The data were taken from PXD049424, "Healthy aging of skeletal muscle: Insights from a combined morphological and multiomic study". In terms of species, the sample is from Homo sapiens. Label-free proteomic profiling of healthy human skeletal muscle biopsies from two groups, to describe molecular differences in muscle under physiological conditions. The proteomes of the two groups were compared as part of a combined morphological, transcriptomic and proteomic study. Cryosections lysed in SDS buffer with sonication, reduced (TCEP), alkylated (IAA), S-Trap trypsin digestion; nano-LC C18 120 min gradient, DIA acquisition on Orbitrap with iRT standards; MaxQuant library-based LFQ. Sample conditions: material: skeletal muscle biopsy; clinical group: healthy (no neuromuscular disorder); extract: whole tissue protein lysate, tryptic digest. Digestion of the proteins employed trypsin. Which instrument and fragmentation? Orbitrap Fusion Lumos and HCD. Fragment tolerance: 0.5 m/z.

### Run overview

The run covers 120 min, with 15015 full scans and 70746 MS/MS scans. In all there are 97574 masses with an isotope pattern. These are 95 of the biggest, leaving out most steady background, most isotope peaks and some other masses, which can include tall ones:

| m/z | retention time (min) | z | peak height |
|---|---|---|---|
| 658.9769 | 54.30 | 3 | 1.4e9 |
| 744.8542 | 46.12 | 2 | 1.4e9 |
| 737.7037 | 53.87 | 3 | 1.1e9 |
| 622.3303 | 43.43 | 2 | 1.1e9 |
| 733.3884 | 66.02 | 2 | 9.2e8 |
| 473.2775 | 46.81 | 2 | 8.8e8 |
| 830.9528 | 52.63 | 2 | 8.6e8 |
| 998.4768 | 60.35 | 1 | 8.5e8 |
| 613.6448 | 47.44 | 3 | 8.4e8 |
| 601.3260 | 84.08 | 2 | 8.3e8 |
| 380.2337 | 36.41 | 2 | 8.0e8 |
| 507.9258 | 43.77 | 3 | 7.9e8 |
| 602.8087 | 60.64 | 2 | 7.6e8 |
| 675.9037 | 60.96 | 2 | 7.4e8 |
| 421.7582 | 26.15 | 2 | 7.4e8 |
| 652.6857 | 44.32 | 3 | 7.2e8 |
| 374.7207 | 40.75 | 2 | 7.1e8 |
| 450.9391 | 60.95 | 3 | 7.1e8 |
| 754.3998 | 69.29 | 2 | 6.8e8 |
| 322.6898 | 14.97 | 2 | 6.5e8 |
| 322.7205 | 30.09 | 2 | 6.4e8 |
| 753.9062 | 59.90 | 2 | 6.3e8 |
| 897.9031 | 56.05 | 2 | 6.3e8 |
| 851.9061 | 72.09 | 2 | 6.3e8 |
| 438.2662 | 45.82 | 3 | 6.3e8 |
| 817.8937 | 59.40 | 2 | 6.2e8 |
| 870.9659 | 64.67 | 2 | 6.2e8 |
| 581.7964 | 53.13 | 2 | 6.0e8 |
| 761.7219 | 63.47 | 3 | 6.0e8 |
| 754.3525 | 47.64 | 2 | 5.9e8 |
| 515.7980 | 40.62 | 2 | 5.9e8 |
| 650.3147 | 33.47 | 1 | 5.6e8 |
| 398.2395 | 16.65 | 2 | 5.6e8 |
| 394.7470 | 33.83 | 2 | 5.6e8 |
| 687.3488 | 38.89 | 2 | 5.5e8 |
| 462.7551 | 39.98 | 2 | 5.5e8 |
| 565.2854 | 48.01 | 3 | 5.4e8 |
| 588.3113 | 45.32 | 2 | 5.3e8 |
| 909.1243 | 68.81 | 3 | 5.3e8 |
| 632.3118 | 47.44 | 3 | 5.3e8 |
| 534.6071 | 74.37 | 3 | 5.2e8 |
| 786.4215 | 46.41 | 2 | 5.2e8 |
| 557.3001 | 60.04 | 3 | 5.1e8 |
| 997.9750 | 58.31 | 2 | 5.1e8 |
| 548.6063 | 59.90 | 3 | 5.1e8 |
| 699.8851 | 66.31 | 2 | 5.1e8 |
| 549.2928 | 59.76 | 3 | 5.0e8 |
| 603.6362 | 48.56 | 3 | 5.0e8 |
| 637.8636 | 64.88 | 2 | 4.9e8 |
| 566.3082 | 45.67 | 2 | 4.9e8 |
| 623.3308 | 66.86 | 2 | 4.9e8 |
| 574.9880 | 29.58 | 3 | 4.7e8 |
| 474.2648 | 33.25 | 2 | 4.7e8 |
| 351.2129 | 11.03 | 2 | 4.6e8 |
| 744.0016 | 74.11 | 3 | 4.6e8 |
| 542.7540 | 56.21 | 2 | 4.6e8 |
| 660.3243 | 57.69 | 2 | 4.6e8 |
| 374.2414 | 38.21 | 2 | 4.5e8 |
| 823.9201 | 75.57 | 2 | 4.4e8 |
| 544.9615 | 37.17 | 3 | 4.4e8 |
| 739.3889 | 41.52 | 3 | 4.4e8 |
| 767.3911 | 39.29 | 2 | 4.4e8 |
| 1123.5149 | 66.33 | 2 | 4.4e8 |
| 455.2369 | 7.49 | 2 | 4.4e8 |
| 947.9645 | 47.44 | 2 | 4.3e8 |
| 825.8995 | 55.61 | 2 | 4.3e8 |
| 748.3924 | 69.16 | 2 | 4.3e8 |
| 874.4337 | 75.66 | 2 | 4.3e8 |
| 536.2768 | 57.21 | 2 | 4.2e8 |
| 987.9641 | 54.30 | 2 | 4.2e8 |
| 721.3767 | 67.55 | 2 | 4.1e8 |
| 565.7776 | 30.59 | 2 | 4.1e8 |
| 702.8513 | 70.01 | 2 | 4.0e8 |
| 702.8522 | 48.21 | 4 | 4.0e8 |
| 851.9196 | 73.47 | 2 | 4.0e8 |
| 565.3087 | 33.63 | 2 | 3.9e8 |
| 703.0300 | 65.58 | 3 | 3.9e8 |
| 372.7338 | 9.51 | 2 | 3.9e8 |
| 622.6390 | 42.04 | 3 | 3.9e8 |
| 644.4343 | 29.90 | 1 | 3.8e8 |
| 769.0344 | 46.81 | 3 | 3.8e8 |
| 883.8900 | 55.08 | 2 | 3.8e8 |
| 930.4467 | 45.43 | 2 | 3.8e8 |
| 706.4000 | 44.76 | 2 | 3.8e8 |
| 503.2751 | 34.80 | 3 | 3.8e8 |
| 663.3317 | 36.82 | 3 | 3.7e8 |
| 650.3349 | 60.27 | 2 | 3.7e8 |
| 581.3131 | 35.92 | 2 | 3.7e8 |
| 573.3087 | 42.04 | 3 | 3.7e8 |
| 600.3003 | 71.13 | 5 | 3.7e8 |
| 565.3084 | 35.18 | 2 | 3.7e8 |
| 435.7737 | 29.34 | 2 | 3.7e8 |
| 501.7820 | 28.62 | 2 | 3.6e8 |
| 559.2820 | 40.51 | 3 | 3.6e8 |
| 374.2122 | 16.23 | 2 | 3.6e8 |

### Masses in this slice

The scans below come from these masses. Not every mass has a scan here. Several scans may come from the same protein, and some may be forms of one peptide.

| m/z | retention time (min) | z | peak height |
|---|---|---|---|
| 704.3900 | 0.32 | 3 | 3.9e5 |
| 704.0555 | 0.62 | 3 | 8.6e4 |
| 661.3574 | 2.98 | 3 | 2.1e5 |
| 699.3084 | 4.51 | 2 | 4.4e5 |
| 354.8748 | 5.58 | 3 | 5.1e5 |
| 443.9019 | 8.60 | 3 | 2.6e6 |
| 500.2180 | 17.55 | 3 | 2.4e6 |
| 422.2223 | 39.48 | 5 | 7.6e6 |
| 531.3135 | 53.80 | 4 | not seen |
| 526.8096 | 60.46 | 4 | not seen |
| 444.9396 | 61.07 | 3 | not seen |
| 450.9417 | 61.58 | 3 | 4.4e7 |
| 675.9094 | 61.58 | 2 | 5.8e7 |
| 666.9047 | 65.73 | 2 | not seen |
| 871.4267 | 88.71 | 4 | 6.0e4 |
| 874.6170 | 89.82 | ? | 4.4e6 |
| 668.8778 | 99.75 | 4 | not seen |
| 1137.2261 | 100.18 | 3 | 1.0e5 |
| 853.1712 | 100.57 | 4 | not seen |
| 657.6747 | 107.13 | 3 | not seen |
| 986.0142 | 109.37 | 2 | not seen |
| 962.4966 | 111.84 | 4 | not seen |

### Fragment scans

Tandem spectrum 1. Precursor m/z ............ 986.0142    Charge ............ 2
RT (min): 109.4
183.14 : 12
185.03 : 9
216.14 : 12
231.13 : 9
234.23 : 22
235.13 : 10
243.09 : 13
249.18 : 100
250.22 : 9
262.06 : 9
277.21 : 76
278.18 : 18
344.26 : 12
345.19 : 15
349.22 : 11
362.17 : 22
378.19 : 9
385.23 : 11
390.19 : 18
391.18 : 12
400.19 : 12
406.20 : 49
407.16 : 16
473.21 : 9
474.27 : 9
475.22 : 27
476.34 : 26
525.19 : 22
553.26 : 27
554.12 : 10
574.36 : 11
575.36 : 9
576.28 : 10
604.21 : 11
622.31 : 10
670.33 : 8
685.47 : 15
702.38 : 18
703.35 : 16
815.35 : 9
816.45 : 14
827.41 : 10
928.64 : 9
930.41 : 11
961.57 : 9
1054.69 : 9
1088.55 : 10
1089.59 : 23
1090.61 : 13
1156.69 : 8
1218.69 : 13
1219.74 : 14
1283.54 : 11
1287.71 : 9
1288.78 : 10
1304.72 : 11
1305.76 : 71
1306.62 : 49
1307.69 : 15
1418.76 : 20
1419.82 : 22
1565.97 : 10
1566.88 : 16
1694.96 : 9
Call: YLEFISEC(+57.02)IIQ(+0.98)VLQSK (confidence 0.85)
From: Myoglobin (MB, P02144)
Fragment annotation: 216.14 = y2-H2O, 234.23 = y2, 249.18 = a2, 277.21 = b2, 344.26 = y3-H2O, 345.19 = y3-NH3, 362.17 = y3, 378.19 = a3, 406.20 = b3, 407.16 = b3 iso1, 475.22 = y4, 525.19 = a4, 553.26 = b4, 554.12 = b4 iso1, 574.36 = y5, 685.47 = y6-H2O, 703.35 = y6, 816.45 = y7, 1089.59 = y9, 1090.61 = y9 iso1, 1218.69 = y10, 1305.76 = y11, 1306.62 = y11 iso1, 1418.76 = y12, 1419.82 = y12 iso1, 1565.97 = y13, 1694.96 = y14

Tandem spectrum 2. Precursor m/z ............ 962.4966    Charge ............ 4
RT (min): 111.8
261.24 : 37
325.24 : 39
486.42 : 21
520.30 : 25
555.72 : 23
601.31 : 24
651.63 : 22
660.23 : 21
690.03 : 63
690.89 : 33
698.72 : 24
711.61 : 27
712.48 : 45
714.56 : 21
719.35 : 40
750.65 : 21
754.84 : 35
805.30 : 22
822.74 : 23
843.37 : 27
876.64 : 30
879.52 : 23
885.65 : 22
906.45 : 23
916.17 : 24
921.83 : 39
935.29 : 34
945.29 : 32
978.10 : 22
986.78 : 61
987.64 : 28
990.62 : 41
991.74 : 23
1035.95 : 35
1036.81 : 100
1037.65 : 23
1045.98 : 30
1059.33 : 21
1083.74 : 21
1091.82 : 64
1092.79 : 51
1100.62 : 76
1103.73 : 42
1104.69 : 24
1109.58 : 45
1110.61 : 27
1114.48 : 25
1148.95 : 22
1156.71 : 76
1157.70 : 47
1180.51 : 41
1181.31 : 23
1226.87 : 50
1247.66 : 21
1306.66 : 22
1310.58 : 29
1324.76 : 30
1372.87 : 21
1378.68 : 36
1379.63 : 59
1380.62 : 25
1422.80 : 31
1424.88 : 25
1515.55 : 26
Call: IPVKYLEFISECIIQVLQSKHPGDFGADAQGAMNK (confidence 0.99)
From: Myoglobin (MB, P02144)
Fragment annotation: 261.24 = y2, 520.30 = y5, 601.31 = b5, 690.03 = y14^2, 714.56 = b6, 719.35 = y7, 822.74 = y16^2, 986.78 = y19^2, 990.62 = b8, 991.74 = b8 iso1, 1035.95 = y20^2, 1059.33 = b18^2, 1103.73 = b9, 1104.69 = b9 iso1, 1109.58 = y11, 1110.61 = y11 iso1, 1156.71 = y22^2, 1372.87 = y26^2, 1378.68 = y14, 1422.80 = b12

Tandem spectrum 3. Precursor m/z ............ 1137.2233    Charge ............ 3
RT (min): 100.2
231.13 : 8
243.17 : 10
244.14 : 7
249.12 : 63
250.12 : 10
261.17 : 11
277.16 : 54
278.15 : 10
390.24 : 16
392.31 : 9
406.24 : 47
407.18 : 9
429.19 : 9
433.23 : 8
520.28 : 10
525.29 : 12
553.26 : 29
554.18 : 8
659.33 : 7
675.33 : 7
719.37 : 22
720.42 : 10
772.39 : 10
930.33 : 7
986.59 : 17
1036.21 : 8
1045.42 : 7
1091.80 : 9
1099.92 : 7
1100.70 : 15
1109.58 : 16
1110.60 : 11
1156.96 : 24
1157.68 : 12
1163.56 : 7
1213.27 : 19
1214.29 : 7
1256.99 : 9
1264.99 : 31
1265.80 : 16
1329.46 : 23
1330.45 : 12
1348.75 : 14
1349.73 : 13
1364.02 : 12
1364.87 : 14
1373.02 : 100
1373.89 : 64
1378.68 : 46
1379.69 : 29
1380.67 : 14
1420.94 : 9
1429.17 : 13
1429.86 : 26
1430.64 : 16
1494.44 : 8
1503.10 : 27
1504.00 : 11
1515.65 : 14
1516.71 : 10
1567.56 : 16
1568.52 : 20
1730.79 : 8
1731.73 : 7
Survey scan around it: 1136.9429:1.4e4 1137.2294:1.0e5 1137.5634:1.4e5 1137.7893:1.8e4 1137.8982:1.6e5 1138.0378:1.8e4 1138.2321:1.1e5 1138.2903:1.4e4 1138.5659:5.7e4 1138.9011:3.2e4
Against scan 2, the neutral mass is about 437.31 Da lighter. Shared peaks include that scan's y5, y7, y11, y14, y19^2, y20^2, y22^2 and y26^2. Moved by the same mass: scan 2's b6 to 277.16 (b2 here), b8 to 553.26 (b4 here).
Call: YLEFISECIIQVLQSKHPGDFGADAQGAMNK (confidence 0.99)
From: Myoglobin (MB, P02144)
Fragment annotation: 243.17 = y2-H2O, 249.12 = a2, 261.17 = y2, 277.16 = b2, 392.31 = y3, 406.24 = b3, 407.18 = b3 iso1, 520.28 = y5, 525.29 = a4, 553.26 = b4, 554.18 = b4 iso1, 719.37 = y7, 720.42 = y7 iso1, 930.33 = y18^2, 986.59 = y19^2, 1036.21 = y20^2, 1045.42 = y29^3, 1099.92 = y21^2, 1109.58 = y11, 1110.60 = y11 iso1, 1156.96 = y22^2, 1213.27 = y23^2, 1264.99 = y24^2, 1329.46 = y25^2, 1373.02 = y26^2, 1378.68 = y14, 1379.69 = y14 iso1, 1429.17 = y27^2, 1503.10 = y28^2, 1515.65 = y15, 1516.71 = y15 iso1, 1567.56 = y29^2, 1730.79 = y17, 1731.73 = y17 iso1

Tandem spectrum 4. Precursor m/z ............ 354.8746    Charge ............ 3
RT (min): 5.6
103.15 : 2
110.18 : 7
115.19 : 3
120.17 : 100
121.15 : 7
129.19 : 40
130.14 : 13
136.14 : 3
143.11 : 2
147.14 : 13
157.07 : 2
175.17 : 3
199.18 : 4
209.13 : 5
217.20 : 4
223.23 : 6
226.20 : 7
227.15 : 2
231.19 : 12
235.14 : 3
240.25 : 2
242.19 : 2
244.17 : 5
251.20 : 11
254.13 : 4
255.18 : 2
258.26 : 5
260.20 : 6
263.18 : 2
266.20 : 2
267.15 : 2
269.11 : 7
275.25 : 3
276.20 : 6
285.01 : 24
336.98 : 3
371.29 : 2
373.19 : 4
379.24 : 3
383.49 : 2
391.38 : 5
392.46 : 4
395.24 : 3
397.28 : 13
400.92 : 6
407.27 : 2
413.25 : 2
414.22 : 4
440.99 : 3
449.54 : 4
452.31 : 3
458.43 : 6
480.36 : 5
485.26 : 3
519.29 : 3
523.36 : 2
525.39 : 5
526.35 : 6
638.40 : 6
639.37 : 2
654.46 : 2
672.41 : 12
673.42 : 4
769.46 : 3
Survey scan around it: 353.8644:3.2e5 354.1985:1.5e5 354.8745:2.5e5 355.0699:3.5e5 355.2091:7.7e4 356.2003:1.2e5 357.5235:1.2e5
Call: FDKFKHLK (confidence 0.99)
From: Myoglobin (MB, P02144)
Fragment annotation: 110.18 = imm. H, 120.17 = imm. F, 129.19 = y1-H2O, 147.14 = y1, 235.14 = a2, 242.19 = y2-H2O, 260.20 = y2, 263.18 = b2, 373.19 = b3-H2O, 379.24 = y3-H2O, 397.28 = y3, 400.92 = y6^2, 525.39 = y4, 672.41 = y5, 673.42 = y5 iso1

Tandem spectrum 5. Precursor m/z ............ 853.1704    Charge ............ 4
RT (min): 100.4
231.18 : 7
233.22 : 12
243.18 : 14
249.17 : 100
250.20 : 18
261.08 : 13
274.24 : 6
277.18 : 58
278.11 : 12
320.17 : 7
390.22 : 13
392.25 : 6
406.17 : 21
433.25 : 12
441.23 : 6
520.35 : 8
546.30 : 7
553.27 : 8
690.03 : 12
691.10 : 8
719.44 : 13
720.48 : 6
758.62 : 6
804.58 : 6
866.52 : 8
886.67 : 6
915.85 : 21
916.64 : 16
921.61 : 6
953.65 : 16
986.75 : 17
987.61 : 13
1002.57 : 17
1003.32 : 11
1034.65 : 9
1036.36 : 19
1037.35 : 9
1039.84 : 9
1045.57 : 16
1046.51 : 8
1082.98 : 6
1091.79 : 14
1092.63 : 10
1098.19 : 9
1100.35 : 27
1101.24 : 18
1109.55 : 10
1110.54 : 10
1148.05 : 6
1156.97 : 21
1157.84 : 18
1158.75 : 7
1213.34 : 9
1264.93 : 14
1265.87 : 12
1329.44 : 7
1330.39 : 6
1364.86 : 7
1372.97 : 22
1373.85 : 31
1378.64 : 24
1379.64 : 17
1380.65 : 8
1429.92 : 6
Same neutral mass as scan 3, at another charge and at about the same time. Recurring here: scan 3's y19^2, y20^2, y21^2, y22^2, y23^2, y24^2, y25^2 and y29^3.
Call: YLEFISECIIQVLQSKHPGDFGADAQGAMNK (confidence 0.99)
From: Myoglobin (MB, P02144)
Fragment annotation: 243.18 = y2-H2O, 249.17 = a2, 261.08 = y2, 277.18 = b2, 392.25 = y3, 406.17 = b3, 520.35 = y5, 553.27 = b4, 690.03 = y14^2, 719.44 = y7, 720.48 = y7 iso1, 758.62 = y15^2, 886.67 = y25^3, 986.75 = y19^2, 1036.36 = y20^2, 1045.57 = y29^3, 1100.35 = y21^2, 1109.55 = y11, 1156.97 = y22^2, 1213.34 = y23^2, 1264.93 = y24^2, 1329.44 = y25^2, 1372.97 = y26^2 or b25-H2O^2, 1378.64 = y14, 1379.64 = y14 iso1

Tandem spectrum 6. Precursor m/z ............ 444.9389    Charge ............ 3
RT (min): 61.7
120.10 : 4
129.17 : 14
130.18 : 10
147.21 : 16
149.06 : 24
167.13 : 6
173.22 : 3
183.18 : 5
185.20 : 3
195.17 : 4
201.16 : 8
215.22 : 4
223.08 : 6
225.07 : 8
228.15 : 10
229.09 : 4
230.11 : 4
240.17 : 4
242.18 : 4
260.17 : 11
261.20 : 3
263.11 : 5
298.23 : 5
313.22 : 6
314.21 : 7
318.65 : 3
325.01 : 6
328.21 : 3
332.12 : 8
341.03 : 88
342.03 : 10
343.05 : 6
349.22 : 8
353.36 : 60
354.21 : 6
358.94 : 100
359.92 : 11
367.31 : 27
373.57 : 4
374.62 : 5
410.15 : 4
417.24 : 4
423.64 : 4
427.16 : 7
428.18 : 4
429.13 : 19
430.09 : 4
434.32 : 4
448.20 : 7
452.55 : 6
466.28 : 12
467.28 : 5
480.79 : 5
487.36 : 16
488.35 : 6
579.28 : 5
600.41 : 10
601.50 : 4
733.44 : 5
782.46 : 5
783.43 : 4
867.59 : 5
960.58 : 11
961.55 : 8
Call: none found

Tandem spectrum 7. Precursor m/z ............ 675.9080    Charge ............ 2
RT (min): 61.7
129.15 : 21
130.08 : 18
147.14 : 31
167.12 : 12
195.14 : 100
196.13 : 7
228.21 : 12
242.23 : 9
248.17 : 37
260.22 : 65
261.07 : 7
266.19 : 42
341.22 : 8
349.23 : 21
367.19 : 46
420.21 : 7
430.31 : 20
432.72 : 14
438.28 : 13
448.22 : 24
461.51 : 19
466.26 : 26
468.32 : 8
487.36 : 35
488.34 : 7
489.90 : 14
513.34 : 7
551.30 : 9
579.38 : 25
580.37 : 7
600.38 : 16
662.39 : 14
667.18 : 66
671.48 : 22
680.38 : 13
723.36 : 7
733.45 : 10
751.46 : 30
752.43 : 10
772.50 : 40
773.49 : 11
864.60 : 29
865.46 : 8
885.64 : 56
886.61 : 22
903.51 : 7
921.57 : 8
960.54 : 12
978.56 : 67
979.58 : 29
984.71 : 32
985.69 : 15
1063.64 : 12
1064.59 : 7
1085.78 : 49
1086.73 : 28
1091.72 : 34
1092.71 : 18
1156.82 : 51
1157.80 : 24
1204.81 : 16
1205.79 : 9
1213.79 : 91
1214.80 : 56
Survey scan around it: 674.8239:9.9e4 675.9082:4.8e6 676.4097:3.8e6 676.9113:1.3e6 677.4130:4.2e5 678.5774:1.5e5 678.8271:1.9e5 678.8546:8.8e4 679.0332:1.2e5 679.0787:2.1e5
Call: HGATVLTALGGILK (confidence 0.99)
From: Myoglobin (MB, P02144)
Fragment annotation: 129.15 = y1-H2O, 147.14 = y1, 167.12 = a2, 195.14 = b2, 242.23 = y2-H2O, 248.17 = b3-H2O, 260.22 = y2, 266.19 = b3, 349.23 = b4-H2O, 367.19 = b4, 430.31 = y4, 438.28 = a5, 448.22 = b5-H2O, 461.51 = b10^2, 466.26 = b5, 487.36 = y5, 488.34 = y5 iso1, 489.90 = b11^2, 551.30 = a6, 579.38 = b6, 580.37 = b6 iso1, 600.38 = y6, 662.39 = b7-H2O, 667.18 = p-H2O^2, 671.48 = y7, 680.38 = b7, 723.36 = a8, 733.45 = b8-H2O, 751.46 = b8, 752.43 = b8 iso1, 772.50 = y8, 773.49 = y8 iso1, 864.60 = b9, 865.46 = b9 iso1, 885.64 = y9, 886.61 = y9 iso1, 903.51 = b10-H2O, 921.57 = b10, 960.54 = b11-H2O, 978.56 = b11, 979.58 = b11 iso1, 984.71 = y10, 985.69 = y10 iso1, 1063.64 = a12, 1085.78 = y11, 1086.73 = y11 iso1, 1091.72 = b12, 1092.71 = b12 iso1, 1156.82 = y12, 1157.80 = y12 iso1, 1204.81 = b13, 1205.79 = b13 iso1, 1213.79 = y13, 1214.80 = y13 iso1

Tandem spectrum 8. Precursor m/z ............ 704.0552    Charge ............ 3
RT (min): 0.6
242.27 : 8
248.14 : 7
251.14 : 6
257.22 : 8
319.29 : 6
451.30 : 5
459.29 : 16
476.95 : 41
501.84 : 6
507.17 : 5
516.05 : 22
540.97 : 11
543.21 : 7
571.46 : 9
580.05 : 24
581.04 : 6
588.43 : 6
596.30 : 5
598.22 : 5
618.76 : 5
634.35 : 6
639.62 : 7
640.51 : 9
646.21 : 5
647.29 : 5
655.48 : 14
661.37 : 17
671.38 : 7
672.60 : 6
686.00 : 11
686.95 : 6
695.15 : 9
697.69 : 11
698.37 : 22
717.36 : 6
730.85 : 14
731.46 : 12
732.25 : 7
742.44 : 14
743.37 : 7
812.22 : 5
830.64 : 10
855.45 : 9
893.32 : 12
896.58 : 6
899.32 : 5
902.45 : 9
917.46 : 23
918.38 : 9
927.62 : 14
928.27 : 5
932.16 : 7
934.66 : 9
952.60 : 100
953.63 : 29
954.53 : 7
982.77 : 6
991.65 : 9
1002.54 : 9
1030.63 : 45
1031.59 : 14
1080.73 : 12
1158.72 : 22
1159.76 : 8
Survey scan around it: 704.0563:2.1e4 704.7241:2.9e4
Call: KKGHHEAEIKPLAQSHATK (confidence 0.65); else KKGHHEAELKPLAQSHATK (confidence 0.30)
The I/L forms fit the peaks equally well.
From: Myoglobin (MB, P02144)
Fragment annotation (first sequence): 248.14 = y2, 257.22 = b2, 319.29 = y3, 451.30 = b4, 459.29 = b8^2, 476.95 = y9^2, 516.05 = b9^2, 540.97 = y10^2, 543.21 = y5, 580.05 = b10^2, 588.43 = b5, 655.48 = b18^3 or y18-H2O^3, 671.38 = y6, 697.69 = y13^2, 698.37 = p-H2O^3, 717.36 = b6, 742.44 = y7, 743.37 = y7 iso1, 830.64 = y15^2, 855.45 = y8, 896.58 = b16^2, 917.46 = b8, 918.38 = b8 iso1, 927.62 = y17^2, 932.16 = b17^2, 952.60 = y9, 953.63 = y9 iso1, 991.65 = y18^2, 1030.63 = b9, 1031.59 = b9 iso1, 1080.73 = y10, 1158.72 = b10, 1159.76 = b10 iso1

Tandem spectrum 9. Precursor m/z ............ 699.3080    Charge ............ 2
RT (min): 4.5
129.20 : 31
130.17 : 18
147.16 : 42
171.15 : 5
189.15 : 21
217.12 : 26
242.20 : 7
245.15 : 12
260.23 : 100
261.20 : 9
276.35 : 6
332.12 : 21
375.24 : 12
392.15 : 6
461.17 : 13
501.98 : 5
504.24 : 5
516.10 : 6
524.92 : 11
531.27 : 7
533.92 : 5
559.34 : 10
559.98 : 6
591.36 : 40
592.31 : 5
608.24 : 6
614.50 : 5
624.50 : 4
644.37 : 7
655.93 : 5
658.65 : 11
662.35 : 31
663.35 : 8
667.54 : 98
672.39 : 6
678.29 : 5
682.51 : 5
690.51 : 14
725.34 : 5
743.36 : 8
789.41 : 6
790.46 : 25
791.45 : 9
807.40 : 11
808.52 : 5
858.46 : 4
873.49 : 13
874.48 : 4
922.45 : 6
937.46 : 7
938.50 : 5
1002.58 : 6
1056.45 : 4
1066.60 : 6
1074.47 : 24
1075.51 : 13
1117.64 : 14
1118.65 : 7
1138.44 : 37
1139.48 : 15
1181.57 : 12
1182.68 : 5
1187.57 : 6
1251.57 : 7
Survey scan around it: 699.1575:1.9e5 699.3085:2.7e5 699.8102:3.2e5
Call: SEDEM(+15.99)KASEDLK (confidence 0.99)
From: Myoglobin (MB, P02144)
Fragment annotation: 129.20 = y1-H2O, 147.16 = y1, 189.15 = a2, 217.12 = b2, 242.20 = y2-H2O, 260.23 = y2, 332.12 = b3, 375.24 = y3, 461.17 = b4, 504.24 = y4, 524.92 = y9-H2O^2, 533.92 = y9^2, 591.36 = y5, 592.31 = y5 iso1, 608.24 = b5, 644.37 = y6-H2O, 655.93 = y11^2, 662.35 = y6, 663.35 = y6 iso1, 690.51 = p-H2O^2, 789.41 = b7-H2O, 790.46 = y7, 791.45 = y7 iso1, 807.40 = b7, 808.52 = b7 iso1, 937.46 = y8, 938.50 = y8 iso1, 1066.60 = y9, 1138.44 = b10, 1139.48 = b10 iso1, 1181.57 = y10, 1182.68 = y10 iso1, 1251.57 = b11

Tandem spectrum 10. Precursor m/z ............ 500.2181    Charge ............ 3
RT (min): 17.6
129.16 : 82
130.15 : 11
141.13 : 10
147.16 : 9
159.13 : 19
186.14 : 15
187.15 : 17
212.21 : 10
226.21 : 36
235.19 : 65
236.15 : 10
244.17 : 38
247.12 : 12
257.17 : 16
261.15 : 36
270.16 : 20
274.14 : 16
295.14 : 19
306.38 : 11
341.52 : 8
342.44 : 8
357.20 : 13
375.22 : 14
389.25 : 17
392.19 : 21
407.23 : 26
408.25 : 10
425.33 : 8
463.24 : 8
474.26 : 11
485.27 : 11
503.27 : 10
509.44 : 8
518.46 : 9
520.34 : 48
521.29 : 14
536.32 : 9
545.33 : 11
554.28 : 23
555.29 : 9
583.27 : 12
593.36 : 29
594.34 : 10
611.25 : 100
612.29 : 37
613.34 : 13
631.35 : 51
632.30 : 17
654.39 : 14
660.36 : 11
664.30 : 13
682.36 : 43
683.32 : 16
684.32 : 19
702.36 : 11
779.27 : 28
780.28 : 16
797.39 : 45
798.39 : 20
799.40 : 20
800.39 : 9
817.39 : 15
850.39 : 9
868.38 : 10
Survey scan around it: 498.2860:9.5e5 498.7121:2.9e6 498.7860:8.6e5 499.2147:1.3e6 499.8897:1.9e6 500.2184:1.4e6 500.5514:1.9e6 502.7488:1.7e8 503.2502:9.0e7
Compared with scan 3, this peptide measures about 1911.02 Da lighter. Recurring here: that scan's y2, y3 and y5.
Call: HPGDFGADAQ(-17.03)GAMNK (confidence 0.90)
From: Myoglobin (MB, P02144)
Fragment annotation: 129.16 = y1-H2O, 147.16 = y1, 235.19 = b2, 244.17 = y2-NH3, 261.15 = y2, 274.14 = b3-H2O, 306.38 = b6^2, 375.22 = y3-NH3, 389.25 = b4-H2O, 392.19 = y3, 407.23 = b4, 463.24 = y4, 503.27 = y5-NH3, 520.34 = y5, 521.29 = y5 iso1, 536.32 = b5-H2O, 545.33 = b12-H2O^2, 554.28 = b5 or b12^2, 611.25 = b6, 612.29 = b6 iso1, 631.35 = y6, 632.30 = y6 iso1, 664.30 = b7-H2O, 682.36 = b7, 683.32 = b7 iso1, 702.36 = y7, 797.39 = b8, 798.39 = b8 iso1, 817.39 = y8, 850.39 = b9-H2O, 868.38 = b9

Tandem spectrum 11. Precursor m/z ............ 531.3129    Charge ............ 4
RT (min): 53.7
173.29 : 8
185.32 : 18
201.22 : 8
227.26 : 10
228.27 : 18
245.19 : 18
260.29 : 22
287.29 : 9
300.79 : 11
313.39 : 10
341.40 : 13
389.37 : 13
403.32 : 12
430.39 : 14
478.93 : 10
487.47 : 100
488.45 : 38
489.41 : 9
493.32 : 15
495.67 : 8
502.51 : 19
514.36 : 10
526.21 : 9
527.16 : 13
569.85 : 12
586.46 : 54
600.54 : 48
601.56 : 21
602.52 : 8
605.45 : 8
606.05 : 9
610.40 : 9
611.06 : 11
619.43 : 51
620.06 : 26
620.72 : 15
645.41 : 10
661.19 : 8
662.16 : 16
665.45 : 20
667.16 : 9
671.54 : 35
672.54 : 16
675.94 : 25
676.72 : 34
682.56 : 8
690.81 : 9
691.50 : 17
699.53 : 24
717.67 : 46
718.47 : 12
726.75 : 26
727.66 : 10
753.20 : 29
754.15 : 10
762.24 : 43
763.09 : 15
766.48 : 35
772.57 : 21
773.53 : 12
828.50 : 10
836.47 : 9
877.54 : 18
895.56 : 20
Compared with scan 7, this peptide measures about 771.42 Da heavier. The peaks in common include scan 7's y2, y4, y5, y6 and y7.
Call: ASEDLKKHGATVLTALGGILK (confidence 0.99)
From: Myoglobin (MB, P02144)
Fragment annotation: 260.29 = y2, 300.79 = y6^2, 403.32 = b4, 430.39 = y4, 487.47 = y5, 488.45 = y5 iso1, 527.16 = p-H2O^4, 569.85 = b11^2, 600.54 = y6, 601.56 = y6 iso1, 619.43 = b12^2, 667.16 = b13-H2O^2 or y14-H2O^2, 671.54 = y7, 672.54 = y7 iso1, 675.94 = b13^2 or y14^2, 717.67 = b14-H2O^2, 726.75 = b14^2, 753.20 = b15-H2O^2, 762.24 = b15^2, 772.57 = y8 or b7

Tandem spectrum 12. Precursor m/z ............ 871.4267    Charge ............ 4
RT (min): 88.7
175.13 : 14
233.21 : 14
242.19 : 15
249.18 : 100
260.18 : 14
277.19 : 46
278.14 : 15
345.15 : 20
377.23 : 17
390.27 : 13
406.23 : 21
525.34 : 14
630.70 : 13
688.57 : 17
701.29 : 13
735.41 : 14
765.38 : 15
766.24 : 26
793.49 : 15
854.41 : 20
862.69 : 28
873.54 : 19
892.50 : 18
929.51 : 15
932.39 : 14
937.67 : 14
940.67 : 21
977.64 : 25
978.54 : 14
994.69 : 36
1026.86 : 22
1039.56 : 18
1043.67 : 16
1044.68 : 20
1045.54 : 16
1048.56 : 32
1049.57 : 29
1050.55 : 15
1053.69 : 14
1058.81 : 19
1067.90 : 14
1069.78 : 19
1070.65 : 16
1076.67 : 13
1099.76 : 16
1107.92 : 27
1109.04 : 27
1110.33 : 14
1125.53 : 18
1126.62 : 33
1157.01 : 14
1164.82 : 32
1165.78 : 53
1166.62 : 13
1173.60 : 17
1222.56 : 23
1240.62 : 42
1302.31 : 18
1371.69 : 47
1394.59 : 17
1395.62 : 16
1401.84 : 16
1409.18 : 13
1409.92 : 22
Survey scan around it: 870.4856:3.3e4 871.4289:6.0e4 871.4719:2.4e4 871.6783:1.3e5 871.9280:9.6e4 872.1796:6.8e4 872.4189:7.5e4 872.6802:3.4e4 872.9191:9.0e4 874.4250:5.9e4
Against scan 5, the neutral mass is about 73.03 Da heavier. The peaks in common include scan 5's b2 and b3. Shifted by that mass, divided by the ion's charge: that scan's y29^3 to 1069.78.
Call: YLEFISEC(+57.02)IIQVLQSKHPGDFGADAQGAM(+15.99)NK (confidence 0.99)
From: Myoglobin (MB, P02144)
Fragment annotation: 249.18 = a2, 277.19 = b2, 390.27 = y3-H2O, 406.23 = b3, 525.34 = a4, 735.41 = y7, 766.24 = y15^2, 854.41 = a7, 940.67 = b25^3, 994.69 = y19^2, 1026.86 = y28^3, 1069.78 = y29^3, 1125.53 = y11, 1164.82 = y22^2, 1222.56 = y12-H2O, 1240.62 = y12, 1394.59 = y14, 1395.62 = y14 iso1, 1409.18 = y26^2

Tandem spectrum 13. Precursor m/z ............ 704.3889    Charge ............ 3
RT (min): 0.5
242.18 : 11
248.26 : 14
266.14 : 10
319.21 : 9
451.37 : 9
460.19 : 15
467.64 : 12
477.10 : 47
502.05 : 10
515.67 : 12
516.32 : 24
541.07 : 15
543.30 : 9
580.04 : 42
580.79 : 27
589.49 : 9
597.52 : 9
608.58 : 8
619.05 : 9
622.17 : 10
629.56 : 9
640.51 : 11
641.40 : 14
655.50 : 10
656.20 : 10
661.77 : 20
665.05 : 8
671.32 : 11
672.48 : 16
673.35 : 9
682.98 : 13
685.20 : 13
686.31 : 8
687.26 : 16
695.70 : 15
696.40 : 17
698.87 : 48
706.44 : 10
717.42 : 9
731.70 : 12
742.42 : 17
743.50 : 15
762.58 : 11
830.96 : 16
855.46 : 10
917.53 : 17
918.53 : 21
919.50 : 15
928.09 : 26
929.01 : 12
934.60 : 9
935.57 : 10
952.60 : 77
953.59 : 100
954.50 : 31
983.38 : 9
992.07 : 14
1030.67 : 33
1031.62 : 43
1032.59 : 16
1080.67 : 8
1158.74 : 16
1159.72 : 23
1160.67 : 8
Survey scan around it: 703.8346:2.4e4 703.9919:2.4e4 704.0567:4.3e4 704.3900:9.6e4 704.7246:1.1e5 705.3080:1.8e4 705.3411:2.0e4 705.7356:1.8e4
Call: KKGHHEAEIKPLAQSHATK isolated at M+1 (confidence 0.35)
From: Myoglobin (MB, P02144), if the peptide is right
Fragment annotation: 248.26 = y2, 319.21 = y3, 451.37 = b4, 477.10 = y9^2, 541.07 = y10^2, 543.30 = y5, 580.04 = b10^2, 597.52 = y11^2, 671.32 = y6, 685.20 = b12^2, 717.42 = b6, 742.42 = y7, 855.46 = y8, 917.53 = b8, 934.60 = y9-H2O, 935.57 = y9-NH3, 952.60 = y9, 1030.67 = b9, 1080.67 = y10, 1158.74 = b10

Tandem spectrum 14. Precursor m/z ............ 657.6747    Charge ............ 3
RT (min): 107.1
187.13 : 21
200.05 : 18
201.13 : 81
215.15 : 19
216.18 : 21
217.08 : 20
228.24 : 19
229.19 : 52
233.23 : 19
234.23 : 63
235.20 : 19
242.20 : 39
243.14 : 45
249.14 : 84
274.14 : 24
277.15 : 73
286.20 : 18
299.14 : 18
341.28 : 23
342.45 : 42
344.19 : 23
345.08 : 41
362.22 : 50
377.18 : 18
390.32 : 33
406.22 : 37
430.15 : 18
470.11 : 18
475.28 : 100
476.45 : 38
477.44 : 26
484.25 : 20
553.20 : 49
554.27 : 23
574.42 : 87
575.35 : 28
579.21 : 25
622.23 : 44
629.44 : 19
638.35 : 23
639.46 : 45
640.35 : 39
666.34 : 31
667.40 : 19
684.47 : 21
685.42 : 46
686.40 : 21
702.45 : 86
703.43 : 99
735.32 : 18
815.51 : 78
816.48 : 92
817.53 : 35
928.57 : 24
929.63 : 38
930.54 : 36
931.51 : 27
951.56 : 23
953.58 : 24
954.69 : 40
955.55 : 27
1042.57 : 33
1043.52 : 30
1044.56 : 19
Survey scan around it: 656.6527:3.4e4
Same neutral mass as scan 1, at another charge, but 2 min earlier. Shared peaks include scan 1's b3, b4, y2, y3, y4, y5, y6 and y7.
Call: YLEFISEC(+57.02)IIQ(+0.98)VLQSK (confidence 0.65); else YLEFISEC(+57.02)IIQVLQSK isolated at M+1 (confidence 0.20)
The extra dalton could be deamidation or an isotope peak.
From: Myoglobin (MB, P02144)
Fragment annotation (first sequence): 216.18 = y2-H2O, 234.23 = y2, 249.14 = a2, 277.15 = b2, 344.19 = y3-H2O, 362.22 = y3, 406.22 = b3, 475.28 = y4, 476.45 = y4 iso1, 553.20 = b4, 554.27 = b4 iso1, 574.42 = y5, 575.35 = y5 iso1, 638.35 = a5, 666.34 = b5, 703.43 = y6, 735.32 = b6-H2O, 816.48 = y7, 817.53 = y7 iso1, 929.63 = y8, 1042.57 = b8

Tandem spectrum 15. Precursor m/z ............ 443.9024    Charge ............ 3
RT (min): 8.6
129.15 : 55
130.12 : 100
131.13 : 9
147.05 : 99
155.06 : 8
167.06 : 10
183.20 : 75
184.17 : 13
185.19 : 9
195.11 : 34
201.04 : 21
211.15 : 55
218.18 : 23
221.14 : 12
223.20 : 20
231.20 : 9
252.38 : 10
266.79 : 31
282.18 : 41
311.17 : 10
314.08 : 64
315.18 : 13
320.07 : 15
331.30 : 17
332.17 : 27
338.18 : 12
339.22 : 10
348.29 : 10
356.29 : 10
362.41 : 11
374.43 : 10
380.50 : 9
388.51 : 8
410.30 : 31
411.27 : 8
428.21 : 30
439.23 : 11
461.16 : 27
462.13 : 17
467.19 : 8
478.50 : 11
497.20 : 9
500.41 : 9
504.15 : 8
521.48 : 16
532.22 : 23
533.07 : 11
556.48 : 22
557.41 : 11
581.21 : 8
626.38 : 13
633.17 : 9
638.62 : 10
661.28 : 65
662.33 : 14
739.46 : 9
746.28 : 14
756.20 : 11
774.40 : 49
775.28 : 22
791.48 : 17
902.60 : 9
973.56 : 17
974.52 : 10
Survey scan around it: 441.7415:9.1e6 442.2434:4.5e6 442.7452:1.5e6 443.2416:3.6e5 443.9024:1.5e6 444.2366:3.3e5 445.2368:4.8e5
Call: GHHEAEIKPLAQ (confidence 0.50); else GHHEAELKPLAQ (confidence 0.50)
The I/L forms fit the peaks equally well.
From: Myoglobin (MB, P02144)
Fragment annotation (first sequence): 129.15 = y1-H2O, 130.12 = y1-NH3, 147.05 = y1, 167.06 = a2 or b3^2, 195.11 = b2, 218.18 = y2, 231.20 = b4^2, 266.79 = b5^2, 331.30 = y3 or b6^2, 332.17 = b3, 410.30 = y4-H2O, 428.21 = y4, 461.16 = b4, 500.41 = b9^2, 532.22 = b5, 533.07 = b5 iso1, 556.48 = y5, 661.28 = b6, 662.33 = b6 iso1, 774.40 = b7, 775.28 = b7 iso1, 902.60 = b8

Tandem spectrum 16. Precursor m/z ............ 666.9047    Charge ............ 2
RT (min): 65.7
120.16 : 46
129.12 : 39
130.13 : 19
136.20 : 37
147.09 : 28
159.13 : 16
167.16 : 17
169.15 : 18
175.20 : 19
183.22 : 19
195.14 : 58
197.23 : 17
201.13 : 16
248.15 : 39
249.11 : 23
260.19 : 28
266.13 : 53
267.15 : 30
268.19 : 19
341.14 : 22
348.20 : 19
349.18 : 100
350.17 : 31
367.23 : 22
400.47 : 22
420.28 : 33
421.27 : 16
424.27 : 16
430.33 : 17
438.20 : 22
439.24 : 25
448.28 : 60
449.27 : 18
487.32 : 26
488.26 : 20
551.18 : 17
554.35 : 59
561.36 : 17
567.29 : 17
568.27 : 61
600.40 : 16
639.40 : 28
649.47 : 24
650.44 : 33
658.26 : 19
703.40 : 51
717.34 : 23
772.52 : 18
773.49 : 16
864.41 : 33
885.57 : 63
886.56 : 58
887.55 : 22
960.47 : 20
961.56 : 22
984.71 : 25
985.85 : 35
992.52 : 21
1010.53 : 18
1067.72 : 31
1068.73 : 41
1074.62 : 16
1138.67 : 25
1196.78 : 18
Compared with scan 7, the neutral mass is about 18.01 Da lighter. Shared peaks include that scan's y1, y2, y4, y5, y6, y8, y9 and y10. Moved by the same mass: that scan's b4 to 349.18, b5 to 448.28, b6 to 561.36, b11 to 960.47, y11 to 1067.72.
Call: HGAT(-18.01)VLTALGGILK (confidence 0.90)
From: Myoglobin (MB, P02144)
Fragment annotation: 129.12 = y1-H2O, 147.09 = y1, 167.16 = a2, 195.14 = b2, 248.15 = b3-H2O, 260.19 = y2, 266.13 = b3, 349.18 = b4, 350.17 = b4 iso1, 367.23 = b8^2, 420.28 = a5, 430.33 = y4, 448.28 = b5, 449.27 = b5 iso1, 487.32 = y5, 561.36 = b6, 600.40 = y6, 772.52 = y8, 885.57 = y9, 960.47 = b11, 984.71 = y10, 1067.72 = y11, 1138.67 = y12

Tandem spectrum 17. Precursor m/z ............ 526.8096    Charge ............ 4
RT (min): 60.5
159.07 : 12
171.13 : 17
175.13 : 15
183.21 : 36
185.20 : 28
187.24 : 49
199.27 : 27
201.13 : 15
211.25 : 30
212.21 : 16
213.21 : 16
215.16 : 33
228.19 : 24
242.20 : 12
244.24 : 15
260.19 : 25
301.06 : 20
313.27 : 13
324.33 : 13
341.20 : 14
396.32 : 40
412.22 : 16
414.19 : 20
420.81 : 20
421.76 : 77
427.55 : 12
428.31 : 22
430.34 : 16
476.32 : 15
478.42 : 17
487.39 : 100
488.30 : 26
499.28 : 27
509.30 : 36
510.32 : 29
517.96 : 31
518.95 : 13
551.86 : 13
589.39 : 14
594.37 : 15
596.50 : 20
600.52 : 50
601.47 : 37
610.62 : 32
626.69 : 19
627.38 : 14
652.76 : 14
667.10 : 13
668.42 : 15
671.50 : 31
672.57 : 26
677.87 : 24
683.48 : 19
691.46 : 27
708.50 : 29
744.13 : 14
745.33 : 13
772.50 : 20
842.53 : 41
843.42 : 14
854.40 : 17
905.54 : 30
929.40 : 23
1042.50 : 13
Call: ASED(-18.01)LKKHGATVLTALGGILK (confidence 0.50); else ASE(-18.01)DLKKHGATVLTALGGILK (confidence 0.15); else ASEDLKKHGAT(-18.01)VLTALGGILK (confidence 0.10); else AS(-18.01)EDLKKHGATVLTALGGILK (confidence 0.05)
The peaks do not settle the modification site.
From: Myoglobin (MB, P02144)
Fragment annotation (first sequence): 159.07 = b2, 187.24 = y3^2, 242.20 = y2-H2O, 244.24 = y5^2, 260.19 = y2 or a3, 430.34 = y4, 487.39 = y5, 488.30 = y5 iso1, 600.52 = y6, 610.62 = b12^2, 667.10 = b13^2 or y14-H2O^2, 671.50 = y7, 744.13 = b15-H2O^2, 772.50 = y8

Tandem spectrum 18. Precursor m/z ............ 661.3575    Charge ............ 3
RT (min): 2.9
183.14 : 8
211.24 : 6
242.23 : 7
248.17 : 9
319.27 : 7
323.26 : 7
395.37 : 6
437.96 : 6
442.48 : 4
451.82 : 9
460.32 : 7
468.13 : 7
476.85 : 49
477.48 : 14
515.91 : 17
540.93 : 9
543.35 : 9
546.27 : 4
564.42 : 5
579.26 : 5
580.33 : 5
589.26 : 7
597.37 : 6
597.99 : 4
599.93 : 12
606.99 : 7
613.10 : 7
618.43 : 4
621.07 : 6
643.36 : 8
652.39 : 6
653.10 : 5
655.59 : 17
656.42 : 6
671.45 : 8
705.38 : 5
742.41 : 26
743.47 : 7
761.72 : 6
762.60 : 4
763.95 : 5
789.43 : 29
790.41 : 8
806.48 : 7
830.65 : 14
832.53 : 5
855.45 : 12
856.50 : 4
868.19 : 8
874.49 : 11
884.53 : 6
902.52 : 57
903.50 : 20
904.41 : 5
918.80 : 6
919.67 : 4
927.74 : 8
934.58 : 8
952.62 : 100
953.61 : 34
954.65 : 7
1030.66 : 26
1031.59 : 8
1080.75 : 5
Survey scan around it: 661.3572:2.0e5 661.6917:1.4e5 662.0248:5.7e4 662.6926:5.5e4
Call: KGHHEAEIKPLAQSHATK (confidence 0.65); else KGHHEAELKPLAQSHATK (confidence 0.30)
The I/L forms fit the peaks equally well.
From: Myoglobin (MB, P02144)
Fragment annotation (first sequence): 248.17 = y2, 319.27 = y3, 323.26 = b3, 395.37 = b7^2, 451.82 = b8^2, 460.32 = b4, 476.85 = y9^2, 515.91 = b9^2, 540.93 = y10^2, 543.35 = y5, 564.42 = b10^2, 589.26 = b5, 597.37 = y11^2, 599.93 = y16^3, 621.07 = b11^2, 643.36 = b6-NH3, 655.59 = p-H2O^3, 671.45 = y6, 742.41 = y7, 743.47 = y7 iso1, 763.95 = b14^2, 789.43 = b7, 790.41 = b7 iso1, 830.65 = y15^2, 832.53 = b15^2, 855.45 = y8, 856.50 = y8 iso1, 868.19 = b16^2, 874.49 = a8, 884.53 = b8-H2O, 902.52 = b8, 903.50 = b8 iso1, 927.74 = y17^2, 934.58 = y9-H2O, 952.62 = y9, 953.61 = y9 iso1, 1030.66 = b9, 1031.59 = b9 iso1, 1080.75 = y10

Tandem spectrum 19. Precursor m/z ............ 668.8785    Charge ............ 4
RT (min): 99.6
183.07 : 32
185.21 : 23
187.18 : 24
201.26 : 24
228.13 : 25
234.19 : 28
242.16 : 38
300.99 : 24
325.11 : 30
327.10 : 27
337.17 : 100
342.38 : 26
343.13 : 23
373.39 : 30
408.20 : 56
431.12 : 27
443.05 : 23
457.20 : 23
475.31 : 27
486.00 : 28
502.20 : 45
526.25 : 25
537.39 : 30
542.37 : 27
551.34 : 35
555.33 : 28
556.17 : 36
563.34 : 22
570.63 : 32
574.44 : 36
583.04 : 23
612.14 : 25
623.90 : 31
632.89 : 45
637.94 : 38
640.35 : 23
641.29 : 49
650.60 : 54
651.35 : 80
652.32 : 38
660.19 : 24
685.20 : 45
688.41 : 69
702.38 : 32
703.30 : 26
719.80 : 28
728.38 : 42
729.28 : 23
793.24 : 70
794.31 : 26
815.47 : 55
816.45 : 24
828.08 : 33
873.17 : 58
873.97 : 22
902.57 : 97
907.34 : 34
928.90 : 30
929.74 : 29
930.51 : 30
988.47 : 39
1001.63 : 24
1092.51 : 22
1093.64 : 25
Relative to scan 1, this peptide measures about 701.47 Da heavier. The peaks in common include scan 1's y2, y4 and y5.
Call: HKIPVKYLEFISEC(+57.02)IIQVLQSK (confidence 0.99)
From: Myoglobin (MB, P02144)
Fragment annotation: 234.19 = y2, 457.20 = y4-H2O or b11^3, 475.31 = y4, 574.44 = y5, 685.20 = b11^2, 702.38 = y6, 728.38 = b12^2, 793.24 = b13^2, 815.47 = y7, 816.45 = y7 iso1, 873.17 = b14^2

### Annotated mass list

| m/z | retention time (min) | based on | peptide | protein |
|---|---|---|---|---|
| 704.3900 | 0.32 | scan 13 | KKGHHEAEIKPLAQSHATK isolated at M+1 (only a guess) | MB, if the peptide is right |
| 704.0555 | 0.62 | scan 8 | KKGHHEAEIKPLAQSHATK (I or L uncertain) | MB |
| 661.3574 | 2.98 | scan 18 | KGHHEAEIKPLAQSHATK (I or L uncertain) | MB |
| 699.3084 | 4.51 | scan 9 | SEDEM(+15.99)KASEDLK | MB |
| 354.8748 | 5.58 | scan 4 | FDKFKHLK | MB |
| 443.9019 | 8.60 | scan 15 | GHHEAEIKPLAQ (I or L uncertain) | MB |
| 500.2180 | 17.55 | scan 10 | HPGDFGADAQ(-17.03)GAMNK | MB |
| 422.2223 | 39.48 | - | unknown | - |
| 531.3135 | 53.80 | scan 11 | ASEDLKKHGATVLTALGGILK | MB |
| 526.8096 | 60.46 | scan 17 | ASED(-18.01)LKKHGATVLTALGGILK (site uncertain) | MB |
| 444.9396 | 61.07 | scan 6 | unknown | - |
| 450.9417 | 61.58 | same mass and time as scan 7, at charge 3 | HGATVLTALGGILK | MB |
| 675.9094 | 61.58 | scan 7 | HGATVLTALGGILK | MB |
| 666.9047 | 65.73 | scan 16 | HGAT(-18.01)VLTALGGILK | MB |
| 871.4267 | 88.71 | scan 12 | YLEFISEC(+57.02)IIQVLQSKHPGDFGADAQGAM(+15.99)NK | MB |
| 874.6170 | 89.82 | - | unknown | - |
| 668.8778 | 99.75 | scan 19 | HKIPVKYLEFISEC(+57.02)IIQVLQSK | MB |
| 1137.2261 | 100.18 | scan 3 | YLEFISECIIQVLQSKHPGDFGADAQGAMNK | MB |
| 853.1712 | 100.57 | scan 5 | YLEFISECIIQVLQSKHPGDFGADAQGAMNK | MB |
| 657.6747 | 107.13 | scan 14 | YLEFISEC(+57.02)IIQ(+0.98)VLQSK (uncertain) | MB |
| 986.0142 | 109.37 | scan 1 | YLEFISEC(+57.02)IIQ(+0.98)VLQSK | MB |
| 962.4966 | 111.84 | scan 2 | IPVKYLEFISECIIQVLQSKHPGDFGADAQGAMNK | MB |

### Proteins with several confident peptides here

- Scans 1, 2, 3, 4, 5, 7, 8, 9, 10, 11, 12, 14, 15, 16, 17, 18 and 19: 12 peptides of Myoglobin (MB, P02144). These scans cover residues 44-134 of its 154 residues. Scan 13 may belong here too.